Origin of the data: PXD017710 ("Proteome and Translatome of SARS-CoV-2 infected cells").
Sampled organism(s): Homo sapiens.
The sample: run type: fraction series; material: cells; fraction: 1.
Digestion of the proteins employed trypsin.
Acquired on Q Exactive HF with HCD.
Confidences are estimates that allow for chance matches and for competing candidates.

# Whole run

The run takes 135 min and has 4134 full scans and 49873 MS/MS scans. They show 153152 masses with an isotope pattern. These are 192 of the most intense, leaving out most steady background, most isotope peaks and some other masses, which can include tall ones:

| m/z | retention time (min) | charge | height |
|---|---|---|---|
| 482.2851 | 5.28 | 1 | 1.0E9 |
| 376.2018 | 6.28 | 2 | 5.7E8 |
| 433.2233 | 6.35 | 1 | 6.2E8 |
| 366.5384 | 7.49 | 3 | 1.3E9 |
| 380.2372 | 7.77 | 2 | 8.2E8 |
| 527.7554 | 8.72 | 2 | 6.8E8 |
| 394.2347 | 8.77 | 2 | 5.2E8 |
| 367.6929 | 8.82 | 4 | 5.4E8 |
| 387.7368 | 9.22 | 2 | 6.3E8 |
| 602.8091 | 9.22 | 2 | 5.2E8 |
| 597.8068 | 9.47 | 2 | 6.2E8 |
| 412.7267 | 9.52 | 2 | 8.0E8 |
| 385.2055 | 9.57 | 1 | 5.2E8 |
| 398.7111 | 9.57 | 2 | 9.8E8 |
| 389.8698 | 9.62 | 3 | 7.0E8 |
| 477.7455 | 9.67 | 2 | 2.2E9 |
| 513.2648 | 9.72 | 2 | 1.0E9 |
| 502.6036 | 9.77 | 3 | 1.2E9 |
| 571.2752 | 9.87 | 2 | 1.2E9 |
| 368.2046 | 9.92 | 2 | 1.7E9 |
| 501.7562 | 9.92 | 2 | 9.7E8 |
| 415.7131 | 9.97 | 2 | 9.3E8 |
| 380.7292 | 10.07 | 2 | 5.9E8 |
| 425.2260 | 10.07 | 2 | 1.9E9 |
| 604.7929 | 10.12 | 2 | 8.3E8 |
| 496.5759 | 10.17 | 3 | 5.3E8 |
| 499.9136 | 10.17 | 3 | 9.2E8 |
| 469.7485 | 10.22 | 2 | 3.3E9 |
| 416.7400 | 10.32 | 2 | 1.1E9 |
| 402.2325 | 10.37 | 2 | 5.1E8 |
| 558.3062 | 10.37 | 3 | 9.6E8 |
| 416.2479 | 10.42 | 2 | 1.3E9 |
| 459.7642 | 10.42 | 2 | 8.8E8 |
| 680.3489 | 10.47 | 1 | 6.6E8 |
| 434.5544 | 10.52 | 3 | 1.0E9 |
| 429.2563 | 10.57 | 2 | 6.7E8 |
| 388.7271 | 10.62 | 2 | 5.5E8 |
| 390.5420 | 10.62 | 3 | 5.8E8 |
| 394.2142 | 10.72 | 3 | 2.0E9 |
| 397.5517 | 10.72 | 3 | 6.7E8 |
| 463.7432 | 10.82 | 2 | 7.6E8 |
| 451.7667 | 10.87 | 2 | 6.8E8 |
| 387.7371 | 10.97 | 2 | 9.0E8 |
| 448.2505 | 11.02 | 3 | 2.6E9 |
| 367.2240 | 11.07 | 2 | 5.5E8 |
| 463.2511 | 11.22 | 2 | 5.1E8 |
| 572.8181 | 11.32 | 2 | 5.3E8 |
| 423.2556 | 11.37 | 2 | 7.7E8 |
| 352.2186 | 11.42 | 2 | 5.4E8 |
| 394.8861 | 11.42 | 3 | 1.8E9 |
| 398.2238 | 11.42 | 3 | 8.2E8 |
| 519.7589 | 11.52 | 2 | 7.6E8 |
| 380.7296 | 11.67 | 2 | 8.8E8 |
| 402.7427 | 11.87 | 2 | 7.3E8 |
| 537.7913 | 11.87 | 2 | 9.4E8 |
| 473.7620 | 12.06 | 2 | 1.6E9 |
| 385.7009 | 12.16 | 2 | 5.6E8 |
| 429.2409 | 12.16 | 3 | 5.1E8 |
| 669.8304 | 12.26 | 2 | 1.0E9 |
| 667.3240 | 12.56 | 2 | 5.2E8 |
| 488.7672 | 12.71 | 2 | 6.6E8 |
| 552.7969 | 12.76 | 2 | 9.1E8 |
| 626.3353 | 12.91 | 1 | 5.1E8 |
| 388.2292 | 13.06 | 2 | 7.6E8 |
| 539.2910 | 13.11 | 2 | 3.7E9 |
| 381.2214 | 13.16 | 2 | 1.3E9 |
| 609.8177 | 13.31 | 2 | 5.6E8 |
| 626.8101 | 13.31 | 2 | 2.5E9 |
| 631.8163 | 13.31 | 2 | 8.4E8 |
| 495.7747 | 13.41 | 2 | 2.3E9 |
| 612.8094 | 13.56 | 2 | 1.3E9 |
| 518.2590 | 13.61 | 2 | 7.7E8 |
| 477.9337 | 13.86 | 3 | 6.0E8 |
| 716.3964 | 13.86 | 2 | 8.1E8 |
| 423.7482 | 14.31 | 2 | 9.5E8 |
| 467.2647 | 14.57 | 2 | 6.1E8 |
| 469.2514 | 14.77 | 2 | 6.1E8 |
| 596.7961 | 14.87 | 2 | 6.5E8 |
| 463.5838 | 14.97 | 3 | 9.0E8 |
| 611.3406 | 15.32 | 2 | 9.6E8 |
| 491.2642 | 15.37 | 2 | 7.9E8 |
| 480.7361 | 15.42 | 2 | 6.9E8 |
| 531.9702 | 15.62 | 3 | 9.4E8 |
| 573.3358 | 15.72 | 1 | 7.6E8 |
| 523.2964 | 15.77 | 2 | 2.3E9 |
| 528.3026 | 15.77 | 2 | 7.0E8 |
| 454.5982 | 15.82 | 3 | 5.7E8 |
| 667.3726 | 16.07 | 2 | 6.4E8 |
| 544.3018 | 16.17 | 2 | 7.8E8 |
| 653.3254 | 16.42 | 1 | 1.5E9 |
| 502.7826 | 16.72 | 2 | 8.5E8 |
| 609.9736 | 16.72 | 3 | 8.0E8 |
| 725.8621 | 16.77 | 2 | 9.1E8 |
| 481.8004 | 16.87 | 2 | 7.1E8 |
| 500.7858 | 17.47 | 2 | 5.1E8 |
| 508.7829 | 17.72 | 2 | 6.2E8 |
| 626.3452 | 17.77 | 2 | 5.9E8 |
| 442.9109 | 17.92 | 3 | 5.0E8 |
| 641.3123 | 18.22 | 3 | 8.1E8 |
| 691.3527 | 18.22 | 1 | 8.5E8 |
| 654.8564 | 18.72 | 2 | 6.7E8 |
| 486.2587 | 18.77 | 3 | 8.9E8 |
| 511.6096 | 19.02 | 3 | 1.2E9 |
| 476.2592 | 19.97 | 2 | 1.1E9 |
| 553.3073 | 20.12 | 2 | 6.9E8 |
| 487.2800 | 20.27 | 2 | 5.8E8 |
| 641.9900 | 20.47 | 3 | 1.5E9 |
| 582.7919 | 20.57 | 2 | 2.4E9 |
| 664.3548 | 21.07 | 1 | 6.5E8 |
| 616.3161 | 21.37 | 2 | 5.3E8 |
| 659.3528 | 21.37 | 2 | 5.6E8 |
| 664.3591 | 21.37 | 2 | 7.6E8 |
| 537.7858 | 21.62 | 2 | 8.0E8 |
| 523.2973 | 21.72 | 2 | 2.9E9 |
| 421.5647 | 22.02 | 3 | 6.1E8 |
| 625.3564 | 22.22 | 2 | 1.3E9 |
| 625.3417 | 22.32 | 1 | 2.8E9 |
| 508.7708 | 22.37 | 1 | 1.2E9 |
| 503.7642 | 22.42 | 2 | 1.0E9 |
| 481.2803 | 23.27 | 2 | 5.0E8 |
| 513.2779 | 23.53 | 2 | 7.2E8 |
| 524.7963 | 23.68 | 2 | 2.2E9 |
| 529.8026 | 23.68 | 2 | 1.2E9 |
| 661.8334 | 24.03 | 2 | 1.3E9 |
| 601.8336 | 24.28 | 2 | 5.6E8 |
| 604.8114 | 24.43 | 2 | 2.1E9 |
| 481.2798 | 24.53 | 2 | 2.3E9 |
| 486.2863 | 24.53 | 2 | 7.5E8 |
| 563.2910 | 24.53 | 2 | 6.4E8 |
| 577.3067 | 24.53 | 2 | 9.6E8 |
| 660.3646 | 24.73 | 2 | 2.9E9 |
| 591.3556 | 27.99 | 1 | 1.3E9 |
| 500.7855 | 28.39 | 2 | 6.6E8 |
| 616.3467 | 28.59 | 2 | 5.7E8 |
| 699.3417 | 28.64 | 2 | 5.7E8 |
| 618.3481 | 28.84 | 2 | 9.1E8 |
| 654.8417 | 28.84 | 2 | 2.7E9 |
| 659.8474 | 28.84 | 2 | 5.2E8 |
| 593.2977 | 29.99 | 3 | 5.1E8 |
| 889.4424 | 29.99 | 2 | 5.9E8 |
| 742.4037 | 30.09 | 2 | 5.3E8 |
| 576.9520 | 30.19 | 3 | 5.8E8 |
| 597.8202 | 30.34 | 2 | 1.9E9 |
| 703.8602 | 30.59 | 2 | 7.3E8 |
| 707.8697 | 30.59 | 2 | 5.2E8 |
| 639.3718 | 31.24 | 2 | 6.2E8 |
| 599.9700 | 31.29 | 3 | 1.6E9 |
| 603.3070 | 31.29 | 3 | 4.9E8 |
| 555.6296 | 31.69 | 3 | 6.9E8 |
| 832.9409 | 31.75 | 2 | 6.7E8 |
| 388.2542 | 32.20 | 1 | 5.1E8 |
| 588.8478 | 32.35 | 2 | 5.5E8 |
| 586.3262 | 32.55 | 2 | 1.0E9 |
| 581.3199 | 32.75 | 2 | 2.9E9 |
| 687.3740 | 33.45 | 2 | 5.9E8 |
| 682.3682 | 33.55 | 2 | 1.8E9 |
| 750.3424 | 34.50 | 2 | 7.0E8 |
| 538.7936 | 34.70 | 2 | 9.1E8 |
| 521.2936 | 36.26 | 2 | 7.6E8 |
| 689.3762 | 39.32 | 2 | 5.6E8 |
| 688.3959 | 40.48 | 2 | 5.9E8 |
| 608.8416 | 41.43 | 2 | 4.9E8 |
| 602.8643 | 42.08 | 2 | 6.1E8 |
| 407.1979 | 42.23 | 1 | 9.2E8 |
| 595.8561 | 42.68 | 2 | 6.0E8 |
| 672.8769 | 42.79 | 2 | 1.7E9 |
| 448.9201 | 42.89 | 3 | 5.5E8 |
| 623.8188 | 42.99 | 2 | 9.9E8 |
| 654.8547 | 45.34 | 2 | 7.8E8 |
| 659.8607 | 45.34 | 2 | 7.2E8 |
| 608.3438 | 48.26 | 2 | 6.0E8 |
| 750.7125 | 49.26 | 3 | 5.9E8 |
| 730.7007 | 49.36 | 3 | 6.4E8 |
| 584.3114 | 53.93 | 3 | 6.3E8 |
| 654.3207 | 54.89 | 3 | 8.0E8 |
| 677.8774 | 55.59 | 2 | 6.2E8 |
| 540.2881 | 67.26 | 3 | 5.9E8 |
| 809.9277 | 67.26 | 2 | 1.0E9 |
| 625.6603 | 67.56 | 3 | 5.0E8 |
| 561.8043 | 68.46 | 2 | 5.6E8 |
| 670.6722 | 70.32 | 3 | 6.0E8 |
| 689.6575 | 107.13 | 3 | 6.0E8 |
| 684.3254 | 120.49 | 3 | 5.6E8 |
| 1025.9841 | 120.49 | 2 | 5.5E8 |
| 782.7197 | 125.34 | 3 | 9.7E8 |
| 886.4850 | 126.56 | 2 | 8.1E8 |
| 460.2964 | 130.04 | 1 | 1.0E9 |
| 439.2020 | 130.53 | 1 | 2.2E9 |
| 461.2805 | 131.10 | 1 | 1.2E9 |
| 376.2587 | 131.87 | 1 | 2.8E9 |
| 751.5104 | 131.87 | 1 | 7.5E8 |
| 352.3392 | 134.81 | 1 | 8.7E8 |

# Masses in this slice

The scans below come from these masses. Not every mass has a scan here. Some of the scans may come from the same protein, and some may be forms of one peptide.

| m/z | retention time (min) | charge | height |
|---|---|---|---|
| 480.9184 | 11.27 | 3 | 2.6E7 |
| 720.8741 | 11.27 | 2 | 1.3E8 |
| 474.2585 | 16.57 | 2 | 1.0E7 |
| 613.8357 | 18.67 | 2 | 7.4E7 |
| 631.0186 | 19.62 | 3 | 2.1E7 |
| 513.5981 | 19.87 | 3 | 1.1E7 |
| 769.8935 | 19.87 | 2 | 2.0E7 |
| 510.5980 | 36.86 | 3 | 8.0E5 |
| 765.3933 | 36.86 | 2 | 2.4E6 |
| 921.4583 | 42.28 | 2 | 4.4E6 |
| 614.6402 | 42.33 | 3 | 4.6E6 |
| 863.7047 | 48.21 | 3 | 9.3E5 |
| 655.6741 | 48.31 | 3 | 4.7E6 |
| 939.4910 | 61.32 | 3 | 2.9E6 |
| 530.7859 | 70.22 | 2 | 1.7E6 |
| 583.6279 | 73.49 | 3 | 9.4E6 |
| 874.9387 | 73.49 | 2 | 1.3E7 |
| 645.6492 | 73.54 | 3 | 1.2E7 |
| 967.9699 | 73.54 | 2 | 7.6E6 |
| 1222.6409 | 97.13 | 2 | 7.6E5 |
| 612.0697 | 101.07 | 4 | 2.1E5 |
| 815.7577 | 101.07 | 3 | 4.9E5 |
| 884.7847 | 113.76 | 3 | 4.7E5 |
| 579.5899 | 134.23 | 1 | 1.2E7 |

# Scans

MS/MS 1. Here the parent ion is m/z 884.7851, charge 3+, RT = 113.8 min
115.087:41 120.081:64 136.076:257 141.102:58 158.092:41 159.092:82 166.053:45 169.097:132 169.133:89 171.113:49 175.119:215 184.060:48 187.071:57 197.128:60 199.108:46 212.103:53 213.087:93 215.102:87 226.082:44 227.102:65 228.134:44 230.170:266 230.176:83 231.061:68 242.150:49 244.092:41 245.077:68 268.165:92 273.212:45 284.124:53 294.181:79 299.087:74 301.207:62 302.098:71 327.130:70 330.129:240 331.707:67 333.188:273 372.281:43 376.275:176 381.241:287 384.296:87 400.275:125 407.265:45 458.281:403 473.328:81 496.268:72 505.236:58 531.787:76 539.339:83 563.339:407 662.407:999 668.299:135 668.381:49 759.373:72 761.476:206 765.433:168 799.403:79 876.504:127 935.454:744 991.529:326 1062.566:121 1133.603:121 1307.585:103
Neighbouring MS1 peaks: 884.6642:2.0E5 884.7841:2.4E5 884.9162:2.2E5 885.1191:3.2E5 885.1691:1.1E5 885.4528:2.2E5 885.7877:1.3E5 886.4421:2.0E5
Likeliest peptide: [+229.1629]-AVYVVDDAAVLGAEDPAVYGDSAR 99%
What each peak is:
b4 662.41
y9 935.45
b3 563.34
b7 991.53
y3 333.19
cleaved tag 230.17
immonium Y 136.08
internal VDD 330.13
y1 175.12
b5 761.48
y6 668.30
internal PA 169.10
b6 876.50
b2 400.28
b9 1133.60
b8 1062.57
y13 1307.59
internal DP 213.09
internal PAV 268.17
internal VD 215.10
internal DDA 302.10
internal ED 245.08
internal DD 231.06
b1 301.21
y5 505.24
internal PA-CO 141.10
internal DA 187.07
internal DPA 284.12
internal AV 171.11
internal AAV 242.15
a1 273.21
a2 372.28
y1-NH3 158.09

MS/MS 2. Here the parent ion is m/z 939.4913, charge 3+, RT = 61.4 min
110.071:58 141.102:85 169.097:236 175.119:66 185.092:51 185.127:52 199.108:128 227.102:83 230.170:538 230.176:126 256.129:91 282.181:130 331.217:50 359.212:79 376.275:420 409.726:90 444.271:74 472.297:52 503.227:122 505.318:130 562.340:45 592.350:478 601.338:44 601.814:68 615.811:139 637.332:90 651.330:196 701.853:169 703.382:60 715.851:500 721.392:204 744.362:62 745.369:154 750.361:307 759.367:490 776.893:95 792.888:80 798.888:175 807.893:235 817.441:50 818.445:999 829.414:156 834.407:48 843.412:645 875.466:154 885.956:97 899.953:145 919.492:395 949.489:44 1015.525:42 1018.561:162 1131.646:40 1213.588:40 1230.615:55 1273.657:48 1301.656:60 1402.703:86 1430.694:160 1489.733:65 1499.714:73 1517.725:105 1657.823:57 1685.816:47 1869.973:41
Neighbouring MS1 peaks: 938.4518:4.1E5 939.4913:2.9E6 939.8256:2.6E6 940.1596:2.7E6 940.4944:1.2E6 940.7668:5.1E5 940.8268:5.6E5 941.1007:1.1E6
Likeliest peptide: unknown

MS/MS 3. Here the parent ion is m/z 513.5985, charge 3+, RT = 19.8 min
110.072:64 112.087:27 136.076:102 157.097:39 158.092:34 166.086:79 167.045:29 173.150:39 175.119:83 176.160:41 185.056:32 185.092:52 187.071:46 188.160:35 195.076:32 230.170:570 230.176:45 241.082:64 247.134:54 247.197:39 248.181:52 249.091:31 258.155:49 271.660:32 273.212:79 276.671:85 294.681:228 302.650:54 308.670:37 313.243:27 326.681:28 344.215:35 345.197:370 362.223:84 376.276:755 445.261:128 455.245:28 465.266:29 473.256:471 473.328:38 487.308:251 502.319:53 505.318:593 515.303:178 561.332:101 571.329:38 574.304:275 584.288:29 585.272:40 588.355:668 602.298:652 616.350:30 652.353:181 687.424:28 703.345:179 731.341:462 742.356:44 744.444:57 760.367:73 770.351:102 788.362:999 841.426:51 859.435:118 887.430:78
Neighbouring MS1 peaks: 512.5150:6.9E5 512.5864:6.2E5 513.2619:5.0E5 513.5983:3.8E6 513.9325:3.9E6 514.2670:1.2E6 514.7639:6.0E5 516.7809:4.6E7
Likeliest peptide: [+229.1629]-DQEEGVM[+15.9949]EK[+229.1629] 99%
What each peak is:
b5 788.36
y1 376.28
y3-CH4SO 588.36
b3 602.30
y2 505.32
cleaved tag 230.17
b2 473.26
b4 731.34
b1 345.20
a3 574.30
y2-H2O 487.31
y3-CH4SO 2+ 294.68
y3 652.35
a4 703.35
a2 445.26
a6 859.44
b5-H2O 770.35
b6 887.43
a5 760.37
y5-CH4SO 744.44
internal EG 187.07
b3-NH3 585.27
internal GV 157.10
b3-H2O 584.29
y3 2+ 326.68
y4-CH4SO 687.42
b2-H2O 455.25

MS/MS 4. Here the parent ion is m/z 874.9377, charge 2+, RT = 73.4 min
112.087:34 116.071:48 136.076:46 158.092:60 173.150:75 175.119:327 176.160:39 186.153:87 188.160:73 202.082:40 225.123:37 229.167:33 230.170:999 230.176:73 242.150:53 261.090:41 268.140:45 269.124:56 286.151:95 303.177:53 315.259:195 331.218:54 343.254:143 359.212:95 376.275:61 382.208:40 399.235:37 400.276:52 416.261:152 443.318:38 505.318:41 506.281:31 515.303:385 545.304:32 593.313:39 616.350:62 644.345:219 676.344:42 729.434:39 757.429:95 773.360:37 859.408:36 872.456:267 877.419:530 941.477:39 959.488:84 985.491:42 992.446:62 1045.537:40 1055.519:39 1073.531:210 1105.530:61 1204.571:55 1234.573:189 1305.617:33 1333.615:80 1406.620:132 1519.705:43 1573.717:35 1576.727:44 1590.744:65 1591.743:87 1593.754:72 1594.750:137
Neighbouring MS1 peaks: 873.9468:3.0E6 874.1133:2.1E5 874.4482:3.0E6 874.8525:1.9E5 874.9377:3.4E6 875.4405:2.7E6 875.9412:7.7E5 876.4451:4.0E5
Likeliest peptide: [+229.1629]-IGDELDSNMELQR 99%
What each peak is:
cleaved tag 230.17
y7 877.42
b3 515.30
y1 175.12
b6 872.46
b4 644.35
b8 1073.53
a1 315.26
y10 1234.57
y3 416.26
b1 343.25
y12 1406.62
y2-NH3 286.15
b5 757.43
b7 959.49
b10 1333.62
a4 616.35
y8 992.45
y9 1105.53
y1-NH3 158.09
b9 1204.57
internal LQ 242.15
y2 303.18
b2 400.28
y5 676.34
internal ME 261.09
a8 1045.54
internal SN 202.08
b8-H2O 1055.52
b7-H2O 941.48
a5 729.43
y3-NH3 399.24
y6-NH3 773.36
y7-H2O 859.41
immonium R-NH3 112.09
a10 1305.62
y4 545.30

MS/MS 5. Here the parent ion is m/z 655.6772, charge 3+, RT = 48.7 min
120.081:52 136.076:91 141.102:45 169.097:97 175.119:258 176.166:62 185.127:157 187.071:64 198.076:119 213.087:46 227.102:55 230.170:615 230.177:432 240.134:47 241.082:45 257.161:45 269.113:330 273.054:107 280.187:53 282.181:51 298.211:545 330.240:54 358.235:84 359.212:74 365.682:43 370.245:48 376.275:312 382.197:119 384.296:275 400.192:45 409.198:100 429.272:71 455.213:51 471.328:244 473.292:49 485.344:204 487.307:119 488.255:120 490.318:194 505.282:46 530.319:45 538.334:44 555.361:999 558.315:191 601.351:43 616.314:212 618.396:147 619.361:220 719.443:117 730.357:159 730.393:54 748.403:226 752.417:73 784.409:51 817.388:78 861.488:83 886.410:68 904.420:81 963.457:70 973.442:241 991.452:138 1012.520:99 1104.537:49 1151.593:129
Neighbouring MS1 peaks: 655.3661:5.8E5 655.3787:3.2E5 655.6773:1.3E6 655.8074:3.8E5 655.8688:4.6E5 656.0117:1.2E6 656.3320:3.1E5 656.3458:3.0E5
Likeliest peptide: [+229.1629]-EEQNSSSLLEENK[+229.1629] 99%
What each peak is:
cleaved tag 230.17
y1 376.28
b7-H2O 973.44
y4 748.40
y3 619.36
b3 616.31
y2 490.32
b4 730.36
b7 991.45
b2 488.26
y5 861.49
b6 904.42
b5 817.39
b1 359.21
a7 963.46
b6-H2O 886.41
y4-H2O 730.39
b8 1104.54
y2-NH3 473.29
y3-H2O 601.35

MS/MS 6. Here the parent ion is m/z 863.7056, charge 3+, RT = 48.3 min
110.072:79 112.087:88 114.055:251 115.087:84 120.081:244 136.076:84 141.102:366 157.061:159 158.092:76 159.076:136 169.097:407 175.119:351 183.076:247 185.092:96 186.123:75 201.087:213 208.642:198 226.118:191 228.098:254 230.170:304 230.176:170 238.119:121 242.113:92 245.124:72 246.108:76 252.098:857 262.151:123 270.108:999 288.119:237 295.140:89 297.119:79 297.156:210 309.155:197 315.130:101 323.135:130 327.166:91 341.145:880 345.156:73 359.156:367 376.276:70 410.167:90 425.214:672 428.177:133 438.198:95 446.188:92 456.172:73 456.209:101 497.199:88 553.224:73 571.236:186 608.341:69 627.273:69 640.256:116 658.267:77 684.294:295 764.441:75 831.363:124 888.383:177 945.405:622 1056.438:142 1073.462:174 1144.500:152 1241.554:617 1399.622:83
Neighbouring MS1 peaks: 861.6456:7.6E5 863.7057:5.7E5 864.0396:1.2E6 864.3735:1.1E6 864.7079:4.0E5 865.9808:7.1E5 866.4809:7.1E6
Likeliest peptide: [+42.0106]-ASSASSSPAGTEDSAPAQGGFGSDYSR 99%
What each peak is:
b3-H2O 270.11
b4-H2O 341.15
y3 425.21
y9 945.41
y12 1241.55
internal PA 169.10
b4 359.16
internal PA-CO 141.10
y1 175.12
y6 684.29
internal SSA-H2O 228.10
b1 114.06
b2-H2O 183.08
immonium F 120.08
b3 288.12
b2 201.09
internal PAQ 297.16
internal PAG 226.12
internal PAGTED 571.24
y8 888.38
y10 1073.46
y11 1144.50
y10-NH3 1056.44
internal SA 159.08
b5-H2O 428.18
y7 831.36
y2 262.15
internal PAGTE 456.21
internal SP 185.09
b5 446.19
internal PAGT 327.17
immonium R-NH3 112.09
immonium Y 136.08
y14 1399.62
y1-NH3 158.09
internal SSA 246.11
y2-NH3 245.12
y5 627.27

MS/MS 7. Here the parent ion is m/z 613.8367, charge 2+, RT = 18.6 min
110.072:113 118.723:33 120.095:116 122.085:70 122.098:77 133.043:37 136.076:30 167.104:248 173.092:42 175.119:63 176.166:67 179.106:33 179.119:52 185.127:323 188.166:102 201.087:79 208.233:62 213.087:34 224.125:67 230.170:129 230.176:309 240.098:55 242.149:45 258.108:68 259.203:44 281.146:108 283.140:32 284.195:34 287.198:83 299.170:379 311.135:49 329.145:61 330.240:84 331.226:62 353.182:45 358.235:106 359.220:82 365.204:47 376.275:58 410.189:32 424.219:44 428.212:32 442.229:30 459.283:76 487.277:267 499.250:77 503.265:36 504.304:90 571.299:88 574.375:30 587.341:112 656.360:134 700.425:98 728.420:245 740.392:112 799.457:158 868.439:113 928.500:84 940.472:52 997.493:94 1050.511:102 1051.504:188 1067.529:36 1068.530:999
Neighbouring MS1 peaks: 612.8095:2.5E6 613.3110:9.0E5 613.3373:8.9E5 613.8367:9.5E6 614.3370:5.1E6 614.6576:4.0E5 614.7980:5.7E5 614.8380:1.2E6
Likeliest peptide: no reliable match

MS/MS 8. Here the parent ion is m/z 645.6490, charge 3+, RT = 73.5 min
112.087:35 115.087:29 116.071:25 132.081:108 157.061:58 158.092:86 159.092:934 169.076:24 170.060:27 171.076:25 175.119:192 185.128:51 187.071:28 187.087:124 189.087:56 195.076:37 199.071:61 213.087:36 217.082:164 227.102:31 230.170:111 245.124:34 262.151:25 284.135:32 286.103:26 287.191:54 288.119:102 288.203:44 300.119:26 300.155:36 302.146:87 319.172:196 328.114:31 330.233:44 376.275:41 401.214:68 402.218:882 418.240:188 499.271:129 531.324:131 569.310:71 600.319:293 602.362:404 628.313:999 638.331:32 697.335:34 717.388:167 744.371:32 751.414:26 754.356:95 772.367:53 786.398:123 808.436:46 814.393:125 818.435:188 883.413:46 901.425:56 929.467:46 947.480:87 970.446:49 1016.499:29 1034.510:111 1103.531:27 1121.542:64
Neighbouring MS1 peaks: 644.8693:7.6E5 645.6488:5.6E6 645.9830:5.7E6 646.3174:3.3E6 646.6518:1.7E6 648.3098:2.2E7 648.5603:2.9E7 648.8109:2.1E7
Likeliest peptide: [+229.1629]-GDPEWSSETDALVGSR 99%
What each peak is:
b4 628.31
immonium W 159.09
b2 402.22
y6 602.36
a4 600.32
y3 319.17
y1 175.12
y4 418.24
y8 818.44
y7 717.39
internal SE 217.08
y5 531.32
b3 499.27
b5 814.39
a5 786.40
y10 1034.51
cleaved tag 230.17
internal TDA 288.12
y9 947.48
y3-NH3 302.15
y1-NH3 158.09
y4-NH3 401.21
y11 1121.54
internal SE-H2O 199.07
b6 901.43
internal SE-CO 189.09
b1 287.19
internal AL 185.13
b7-H2O 970.45
b6-H2O 883.41
y9-H2O 929.47
internal DP 213.09
internal DAL 300.16
immonium R-NH3 112.09
y2-NH3 245.12
internal PE 227.10
y10-H2O 1016.50
internal DA 187.07
y11-H2O 1103.53
y2 262.15

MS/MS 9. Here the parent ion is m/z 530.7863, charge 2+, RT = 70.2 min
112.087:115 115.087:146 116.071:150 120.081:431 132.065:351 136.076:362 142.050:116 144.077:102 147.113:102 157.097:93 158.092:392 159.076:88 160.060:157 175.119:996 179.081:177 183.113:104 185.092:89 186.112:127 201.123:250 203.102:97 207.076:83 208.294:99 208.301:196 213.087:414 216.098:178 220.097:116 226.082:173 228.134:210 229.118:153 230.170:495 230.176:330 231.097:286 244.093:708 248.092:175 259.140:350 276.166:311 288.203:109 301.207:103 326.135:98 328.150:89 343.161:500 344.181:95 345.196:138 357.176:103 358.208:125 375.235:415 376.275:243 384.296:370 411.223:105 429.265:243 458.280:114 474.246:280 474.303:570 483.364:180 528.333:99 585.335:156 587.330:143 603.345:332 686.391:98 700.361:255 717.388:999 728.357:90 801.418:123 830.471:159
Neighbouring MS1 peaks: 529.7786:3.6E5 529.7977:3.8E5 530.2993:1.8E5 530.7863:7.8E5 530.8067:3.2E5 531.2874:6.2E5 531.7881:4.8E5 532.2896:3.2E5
Likeliest peptide: no reliable match

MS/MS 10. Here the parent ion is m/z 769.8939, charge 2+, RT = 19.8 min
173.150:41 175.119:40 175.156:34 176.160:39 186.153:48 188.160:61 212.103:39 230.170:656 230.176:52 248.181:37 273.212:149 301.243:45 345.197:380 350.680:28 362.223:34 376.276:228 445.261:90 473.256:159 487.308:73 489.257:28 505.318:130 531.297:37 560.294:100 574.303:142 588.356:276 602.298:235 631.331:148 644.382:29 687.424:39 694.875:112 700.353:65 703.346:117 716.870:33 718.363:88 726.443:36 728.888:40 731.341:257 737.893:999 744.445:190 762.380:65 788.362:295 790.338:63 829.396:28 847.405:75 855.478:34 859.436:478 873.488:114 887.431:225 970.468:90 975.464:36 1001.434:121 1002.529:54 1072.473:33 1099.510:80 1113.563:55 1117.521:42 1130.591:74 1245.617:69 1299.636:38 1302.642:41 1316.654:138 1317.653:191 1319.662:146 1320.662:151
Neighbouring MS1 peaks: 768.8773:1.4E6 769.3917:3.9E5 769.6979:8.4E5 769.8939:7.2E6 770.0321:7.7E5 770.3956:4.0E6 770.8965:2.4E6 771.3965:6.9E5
The same neutral mass as scan 3, at another charge and at about the same time. The peaks in common include that scan's b1, b2, b3, b4, b5, b6, y1 and y2.
Likeliest peptide: [+229.1629]-DQEEGVM[+15.9949]EK[+229.1629] 99%
What each peak is:
prec-CH4SO 2+ 737.89
cleaved tag 230.17
a6 859.44
b1 345.20
b5 788.36
y3-CH4SO 588.36
b4 731.34
b3 602.30
y1 376.28
b6 887.43
y5-CH4SO 744.45
b2 473.26
a3 574.30
y2 505.32
a4 703.35
y6-CH4SO 873.49
b7-CH4SO 970.47
a2 445.26
b8-CH4SO 1099.51
y8-CH4SO 1130.59
y2-H2O 487.31
y7-CH4SO 1002.53
y4-CH4SO 687.42

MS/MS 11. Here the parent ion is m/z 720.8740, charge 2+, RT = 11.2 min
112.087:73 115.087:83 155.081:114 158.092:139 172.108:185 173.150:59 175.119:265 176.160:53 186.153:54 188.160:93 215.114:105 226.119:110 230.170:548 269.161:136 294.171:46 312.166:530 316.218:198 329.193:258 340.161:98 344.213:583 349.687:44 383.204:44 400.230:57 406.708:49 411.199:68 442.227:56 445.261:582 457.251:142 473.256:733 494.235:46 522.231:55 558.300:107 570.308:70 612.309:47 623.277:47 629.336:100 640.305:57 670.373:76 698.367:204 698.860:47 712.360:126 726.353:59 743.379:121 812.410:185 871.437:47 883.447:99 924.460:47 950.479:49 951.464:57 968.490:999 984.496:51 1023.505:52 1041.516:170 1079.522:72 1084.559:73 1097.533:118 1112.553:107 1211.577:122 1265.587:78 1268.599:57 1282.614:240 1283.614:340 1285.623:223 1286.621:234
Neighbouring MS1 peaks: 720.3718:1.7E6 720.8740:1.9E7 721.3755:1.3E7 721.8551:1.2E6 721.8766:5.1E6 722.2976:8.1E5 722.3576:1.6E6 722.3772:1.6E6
Likeliest peptide: [+229.1629]-NEPQNATGAPGR 99%
What each peak is:
y10 968.49
b2 473.26
b1 344.21
a2 445.26
cleaved tag 230.17
y3-NH3 312.17
y1 175.12
y3 329.19
b4 698.37
a1 316.22
b5 812.41
b8 1041.52
y5 457.25
y1-NH3 158.09
prec-NH3 2+ 712.36
y8 743.38
y11 1097.53
internal PG 155.08
internal PQ 226.12
y6 558.30
b9 1112.55
y2-NH3 215.11
y7 629.34
b6 883.45
internal PQN 340.16
a4 670.37
immonium R-NH3 112.09
a9 1084.56
y11-H2O 1079.52
b3 570.31
internal PQNA 411.20
y8-NH3 726.35
y4 400.23
y10-NH3 951.46
b8-H2O 1023.51
b7 984.50
y10-H2O 950.48
y9 871.44
y7-NH3 612.31
y4-NH3 383.20

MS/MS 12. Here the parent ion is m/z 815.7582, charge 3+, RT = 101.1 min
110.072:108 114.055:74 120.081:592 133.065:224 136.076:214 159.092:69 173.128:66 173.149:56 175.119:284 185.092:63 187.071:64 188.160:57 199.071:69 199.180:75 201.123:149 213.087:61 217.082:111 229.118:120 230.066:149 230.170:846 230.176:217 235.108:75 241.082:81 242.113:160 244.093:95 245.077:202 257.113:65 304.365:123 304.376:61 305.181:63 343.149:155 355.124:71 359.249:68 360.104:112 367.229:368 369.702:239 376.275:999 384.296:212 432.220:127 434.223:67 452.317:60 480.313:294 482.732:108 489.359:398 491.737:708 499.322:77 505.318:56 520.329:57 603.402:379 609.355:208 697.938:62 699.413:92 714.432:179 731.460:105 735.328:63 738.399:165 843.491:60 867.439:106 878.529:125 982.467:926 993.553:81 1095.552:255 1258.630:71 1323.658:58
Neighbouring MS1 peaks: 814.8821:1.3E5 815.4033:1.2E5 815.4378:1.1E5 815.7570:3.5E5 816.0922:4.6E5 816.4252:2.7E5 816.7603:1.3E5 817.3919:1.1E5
Likeliest peptide: [+229.1629]-HIEEEN[+0.9840]LIDEDFQNLK[+229.1629] 99%
What each peak is:
y1 376.28
b6 982.47
cleaved tag 230.17
b6 2+ 491.74
immonium F 120.08
y2 489.36
y3 603.40
b1 367.23
b2 480.31
b7 1095.55
b4 2+ 369.70
b3 609.36
internal EN[+0.9840] 245.08
y4-NH3 714.43
b4 738.40
internal N[+0.9840]L-CO 201.12
y5 878.53
internal N[+0.9840]L 229.12
internal DED 360.10
internal EN[+0.9840]-CO 217.08
immonium H 110.07
b6-H2O 2+ 482.73
b5 867.44
y4 731.46
y6 993.55
y1-NH3 359.25
b5 2+ 434.22
b3 2+ 305.18
a2 452.32
b9 1323.66

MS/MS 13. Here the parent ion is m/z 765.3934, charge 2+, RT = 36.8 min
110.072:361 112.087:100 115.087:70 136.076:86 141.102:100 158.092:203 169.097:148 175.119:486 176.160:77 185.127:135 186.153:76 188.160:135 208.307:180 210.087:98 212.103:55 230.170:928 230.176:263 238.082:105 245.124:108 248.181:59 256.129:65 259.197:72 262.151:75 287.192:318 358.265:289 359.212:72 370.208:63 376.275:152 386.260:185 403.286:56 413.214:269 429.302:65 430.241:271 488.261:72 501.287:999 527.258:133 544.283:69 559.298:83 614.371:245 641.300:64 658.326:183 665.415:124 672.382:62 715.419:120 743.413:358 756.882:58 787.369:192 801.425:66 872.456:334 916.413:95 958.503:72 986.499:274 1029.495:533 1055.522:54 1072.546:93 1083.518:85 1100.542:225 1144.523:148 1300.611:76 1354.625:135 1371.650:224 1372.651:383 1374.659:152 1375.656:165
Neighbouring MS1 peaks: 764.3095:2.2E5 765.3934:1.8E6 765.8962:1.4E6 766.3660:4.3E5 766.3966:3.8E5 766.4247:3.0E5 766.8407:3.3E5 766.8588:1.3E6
Likeliest peptide: [+229.1629]-GVDLQ[+0.9840]ENNPASR 99%
What each peak is:
b3 501.29
cleaved tag 230.17
y9 1029.50
y1 175.12
b5 743.41
b6 872.46
b1 287.19
a2 358.27
b7 986.50
y4 430.24
y4-NH3 413.21
b4 614.37
b8 1100.54
y1-NH3 158.09
y7 787.37
b2 386.26
y6 658.33
y10 1144.52
internal PA 169.10
y5-NH3 527.26
a5 715.42
y2-NH3 245.12
immonium R-NH3 112.09
internal PA-CO 141.10
y8 916.41
a8 1072.55
b8-NH3 1083.52
y2 262.15
a7 958.50
a1 259.20
y5 544.28
internal PAS 256.13
y6-NH3 641.30
prec-NH3 2+ 756.88
internal NP 212.10

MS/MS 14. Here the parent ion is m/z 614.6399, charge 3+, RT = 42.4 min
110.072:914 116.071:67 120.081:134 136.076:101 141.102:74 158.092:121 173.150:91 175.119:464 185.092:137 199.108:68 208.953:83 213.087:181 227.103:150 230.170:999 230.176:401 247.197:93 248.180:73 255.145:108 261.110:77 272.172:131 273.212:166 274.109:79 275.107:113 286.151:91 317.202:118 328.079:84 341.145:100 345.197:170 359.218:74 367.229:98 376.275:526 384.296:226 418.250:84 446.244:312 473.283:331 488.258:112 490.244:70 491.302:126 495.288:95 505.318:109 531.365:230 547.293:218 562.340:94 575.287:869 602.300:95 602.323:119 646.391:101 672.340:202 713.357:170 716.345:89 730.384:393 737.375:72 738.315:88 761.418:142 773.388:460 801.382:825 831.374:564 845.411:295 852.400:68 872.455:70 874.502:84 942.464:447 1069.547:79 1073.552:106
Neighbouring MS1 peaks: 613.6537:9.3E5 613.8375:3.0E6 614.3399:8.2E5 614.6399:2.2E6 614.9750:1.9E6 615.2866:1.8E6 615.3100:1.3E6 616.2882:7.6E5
Likeliest peptide: [+229.1629]-SEEPEVPDQEGLQR 99%
What each peak is:
cleaved tag 230.17
b3 575.29
b5 801.38
y1 175.12
a5 773.39
y8 942.46
y6 730.38
y4 473.28
b2 446.24
y7 845.41
a3 547.29
b4 672.34
y6-NH3 713.36
y1-NH3 158.09
y5 602.32
b1 317.20
internal PDQ 341.15
y2-NH3 286.15
a2 418.25

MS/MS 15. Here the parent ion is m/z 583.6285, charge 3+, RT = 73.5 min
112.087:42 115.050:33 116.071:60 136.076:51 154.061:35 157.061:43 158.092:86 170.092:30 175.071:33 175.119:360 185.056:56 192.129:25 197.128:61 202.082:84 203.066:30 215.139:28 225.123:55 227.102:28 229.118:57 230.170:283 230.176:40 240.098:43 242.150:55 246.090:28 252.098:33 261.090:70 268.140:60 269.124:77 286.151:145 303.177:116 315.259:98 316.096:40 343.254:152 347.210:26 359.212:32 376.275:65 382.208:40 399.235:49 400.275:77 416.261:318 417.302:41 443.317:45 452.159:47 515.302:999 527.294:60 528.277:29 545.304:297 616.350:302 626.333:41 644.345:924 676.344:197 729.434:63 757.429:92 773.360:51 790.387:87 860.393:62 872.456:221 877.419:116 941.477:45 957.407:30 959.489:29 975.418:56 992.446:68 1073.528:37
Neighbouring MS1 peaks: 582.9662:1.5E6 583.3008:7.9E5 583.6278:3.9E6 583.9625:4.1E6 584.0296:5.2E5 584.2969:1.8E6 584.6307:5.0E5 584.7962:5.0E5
Same neutral mass as scan 4, in a different charge state and at about the same time. Shared peaks include that scan's b8, y1, y2, y3, y4, y5, y7 and y8.
Likeliest peptide: [+229.1629]-IGDELDSNMELQR 99%
What each peak is:
b3 515.30
b4 644.35
y1 175.12
y3 416.26
a4 616.35
y4 545.30
cleaved tag 230.17
b6 872.46
y5 676.34
b1 343.25
y2-NH3 286.15
y2 303.18
y7 877.42
a1 315.26
b5 757.43
y6 790.39
y1-NH3 158.09
internal SN 202.08
b2 400.28
internal ME 261.09
y8 992.45
a5 729.43
y7-NH3 860.39
y4-H2O 527.29
internal LD 229.12
y8-NH3 975.42
internal DS-H2O 185.06
internal LQ 242.15
y6-NH3 773.36
y3-NH3 399.24
b7-H2O 941.48
immonium R-NH3 112.09
b4-H2O 626.33
b8 1073.53
internal DS-CO 175.07
internal DS 203.07
b7 959.49
y4-NH3 528.28
internal NM 246.09

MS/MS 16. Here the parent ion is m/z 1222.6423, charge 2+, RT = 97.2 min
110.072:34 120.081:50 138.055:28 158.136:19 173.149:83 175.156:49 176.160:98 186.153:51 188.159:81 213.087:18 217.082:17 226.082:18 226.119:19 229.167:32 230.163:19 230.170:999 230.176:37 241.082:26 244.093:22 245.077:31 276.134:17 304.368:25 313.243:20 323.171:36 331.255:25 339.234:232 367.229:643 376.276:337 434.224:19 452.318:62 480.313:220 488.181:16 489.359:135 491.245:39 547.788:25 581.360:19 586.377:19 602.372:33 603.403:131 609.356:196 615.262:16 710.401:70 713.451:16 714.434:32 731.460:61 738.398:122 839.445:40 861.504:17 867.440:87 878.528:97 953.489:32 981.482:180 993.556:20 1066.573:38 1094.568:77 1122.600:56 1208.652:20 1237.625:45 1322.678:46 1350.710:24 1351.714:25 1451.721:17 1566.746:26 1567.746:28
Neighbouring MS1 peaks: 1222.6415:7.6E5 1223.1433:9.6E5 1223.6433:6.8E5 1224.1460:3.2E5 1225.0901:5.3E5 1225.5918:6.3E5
Against scan 12, this peptide measures about 0.98 Da lighter. The peaks in common include that scan's b4, b5, y1, y2, y3, y4, y5 and y6. Moved by the same mass: that scan's b6 to 981.48, b7 to 1094.57, b9 to 1322.68.
Likeliest peptide: [+229.1629]-HIEEENLIDEDFQNLK[+229.1629] 99%
What each peak is:
cleaved tag 230.17
b1 367.23
y1 376.28
a1 339.23
b2 480.31
b3 609.36
b6 981.48
y2 489.36
y3 603.40
b4 738.40
y5 878.53
b5 867.44
b7 1094.57
a4 710.40
a2 452.32
y4 731.46
y7 1122.60
immonium F 120.08
b9 1322.68
y8 1237.63
a5 839.45
a7 1066.57
immonium H 110.07
y4-NH3 714.43
a6 953.49
internal DE 245.08
b11 isotope 1567.75
b11 1566.75
y9 isotope 1351.71
y9 1350.71
internal EN 244.09
y6 993.56
a3 581.36
y3-NH3 586.38
internal EN-H2O 226.08
b10 1451.72
internal FQ 276.13
y5-NH3 861.50
internal DE-CO 217.08
y4-H2O 713.45

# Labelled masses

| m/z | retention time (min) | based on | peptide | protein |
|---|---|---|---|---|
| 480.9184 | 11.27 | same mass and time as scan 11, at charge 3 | [+229.1629]-NEPQNATGAPGR | RAB5C |
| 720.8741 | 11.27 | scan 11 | [+229.1629]-NEPQNATGAPGR | RAB5C |
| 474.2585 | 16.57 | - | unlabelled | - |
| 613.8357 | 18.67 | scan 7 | unlabelled | - |
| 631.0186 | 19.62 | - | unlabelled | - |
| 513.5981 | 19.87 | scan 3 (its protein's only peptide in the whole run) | [+229.1629]-DQEEGVM[+15.9949]EK[+229.1629] | SLC39A14 (rests on one peptide) |
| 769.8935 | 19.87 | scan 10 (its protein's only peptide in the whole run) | [+229.1629]-DQEEGVM[+15.9949]EK[+229.1629] | SLC39A14 (rests on one peptide) |
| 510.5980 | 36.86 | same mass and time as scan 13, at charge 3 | [+229.1629]-GVDLQ[+0.9840]ENNPASR | RAB5C |
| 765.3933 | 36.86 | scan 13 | [+229.1629]-GVDLQ[+0.9840]ENNPASR | RAB5C |
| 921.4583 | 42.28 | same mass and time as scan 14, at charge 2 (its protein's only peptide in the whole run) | [+229.1629]-SEEPEVPDQEGLQR | SPNS1 (rests on one peptide) |
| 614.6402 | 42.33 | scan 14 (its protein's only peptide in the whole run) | [+229.1629]-SEEPEVPDQEGLQR | SPNS1 (rests on one peptide) |
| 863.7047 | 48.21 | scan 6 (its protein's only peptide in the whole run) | [+42.0106]-ASSASSSPAGTEDSAPAQGGFGSDYSR | ANK3 (rests on one peptide) |
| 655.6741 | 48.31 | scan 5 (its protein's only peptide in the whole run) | [+229.1629]-EEQNSSSLLEENK[+229.1629] | ARID4B (rests on one peptide) |
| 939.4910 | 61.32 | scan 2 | unlabelled | - |
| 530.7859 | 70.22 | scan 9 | unlabelled | - |
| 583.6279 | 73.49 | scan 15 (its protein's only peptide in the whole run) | [+229.1629]-IGDELDSNMELQR | BAX (rests on one peptide) |
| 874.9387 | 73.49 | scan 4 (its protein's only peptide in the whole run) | [+229.1629]-IGDELDSNMELQR | BAX (rests on one peptide) |
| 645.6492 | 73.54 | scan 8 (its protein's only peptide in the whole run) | [+229.1629]-GDPEWSSETDALVGSR | TMEM179B (rests on one peptide) |
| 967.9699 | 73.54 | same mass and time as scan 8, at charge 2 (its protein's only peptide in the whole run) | [+229.1629]-GDPEWSSETDALVGSR | TMEM179B (rests on one peptide) |
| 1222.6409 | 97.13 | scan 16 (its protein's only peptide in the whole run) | [+229.1629]-HIEEENLIDEDFQNLK[+229.1629] | MUC13 (rests on one peptide) |
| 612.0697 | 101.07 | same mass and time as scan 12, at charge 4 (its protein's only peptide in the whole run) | [+229.1629]-HIEEEN[+0.9840]LIDEDFQNLK[+229.1629] | MUC13 (rests on one peptide) |
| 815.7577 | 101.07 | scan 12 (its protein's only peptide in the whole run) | [+229.1629]-HIEEEN[+0.9840]LIDEDFQNLK[+229.1629] | MUC13 (rests on one peptide) |
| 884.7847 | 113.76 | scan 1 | [+229.1629]-AVYVVDDAAVLGAEDPAVYGDSAR | KTI12 |
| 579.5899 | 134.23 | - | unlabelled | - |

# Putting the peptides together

- Scans 11 and 13: 2 peptides of Ras-related protein Rab-5C (RAB5C, P51148). These scans cover residues 185-196 and 199-210 of its 216 residues.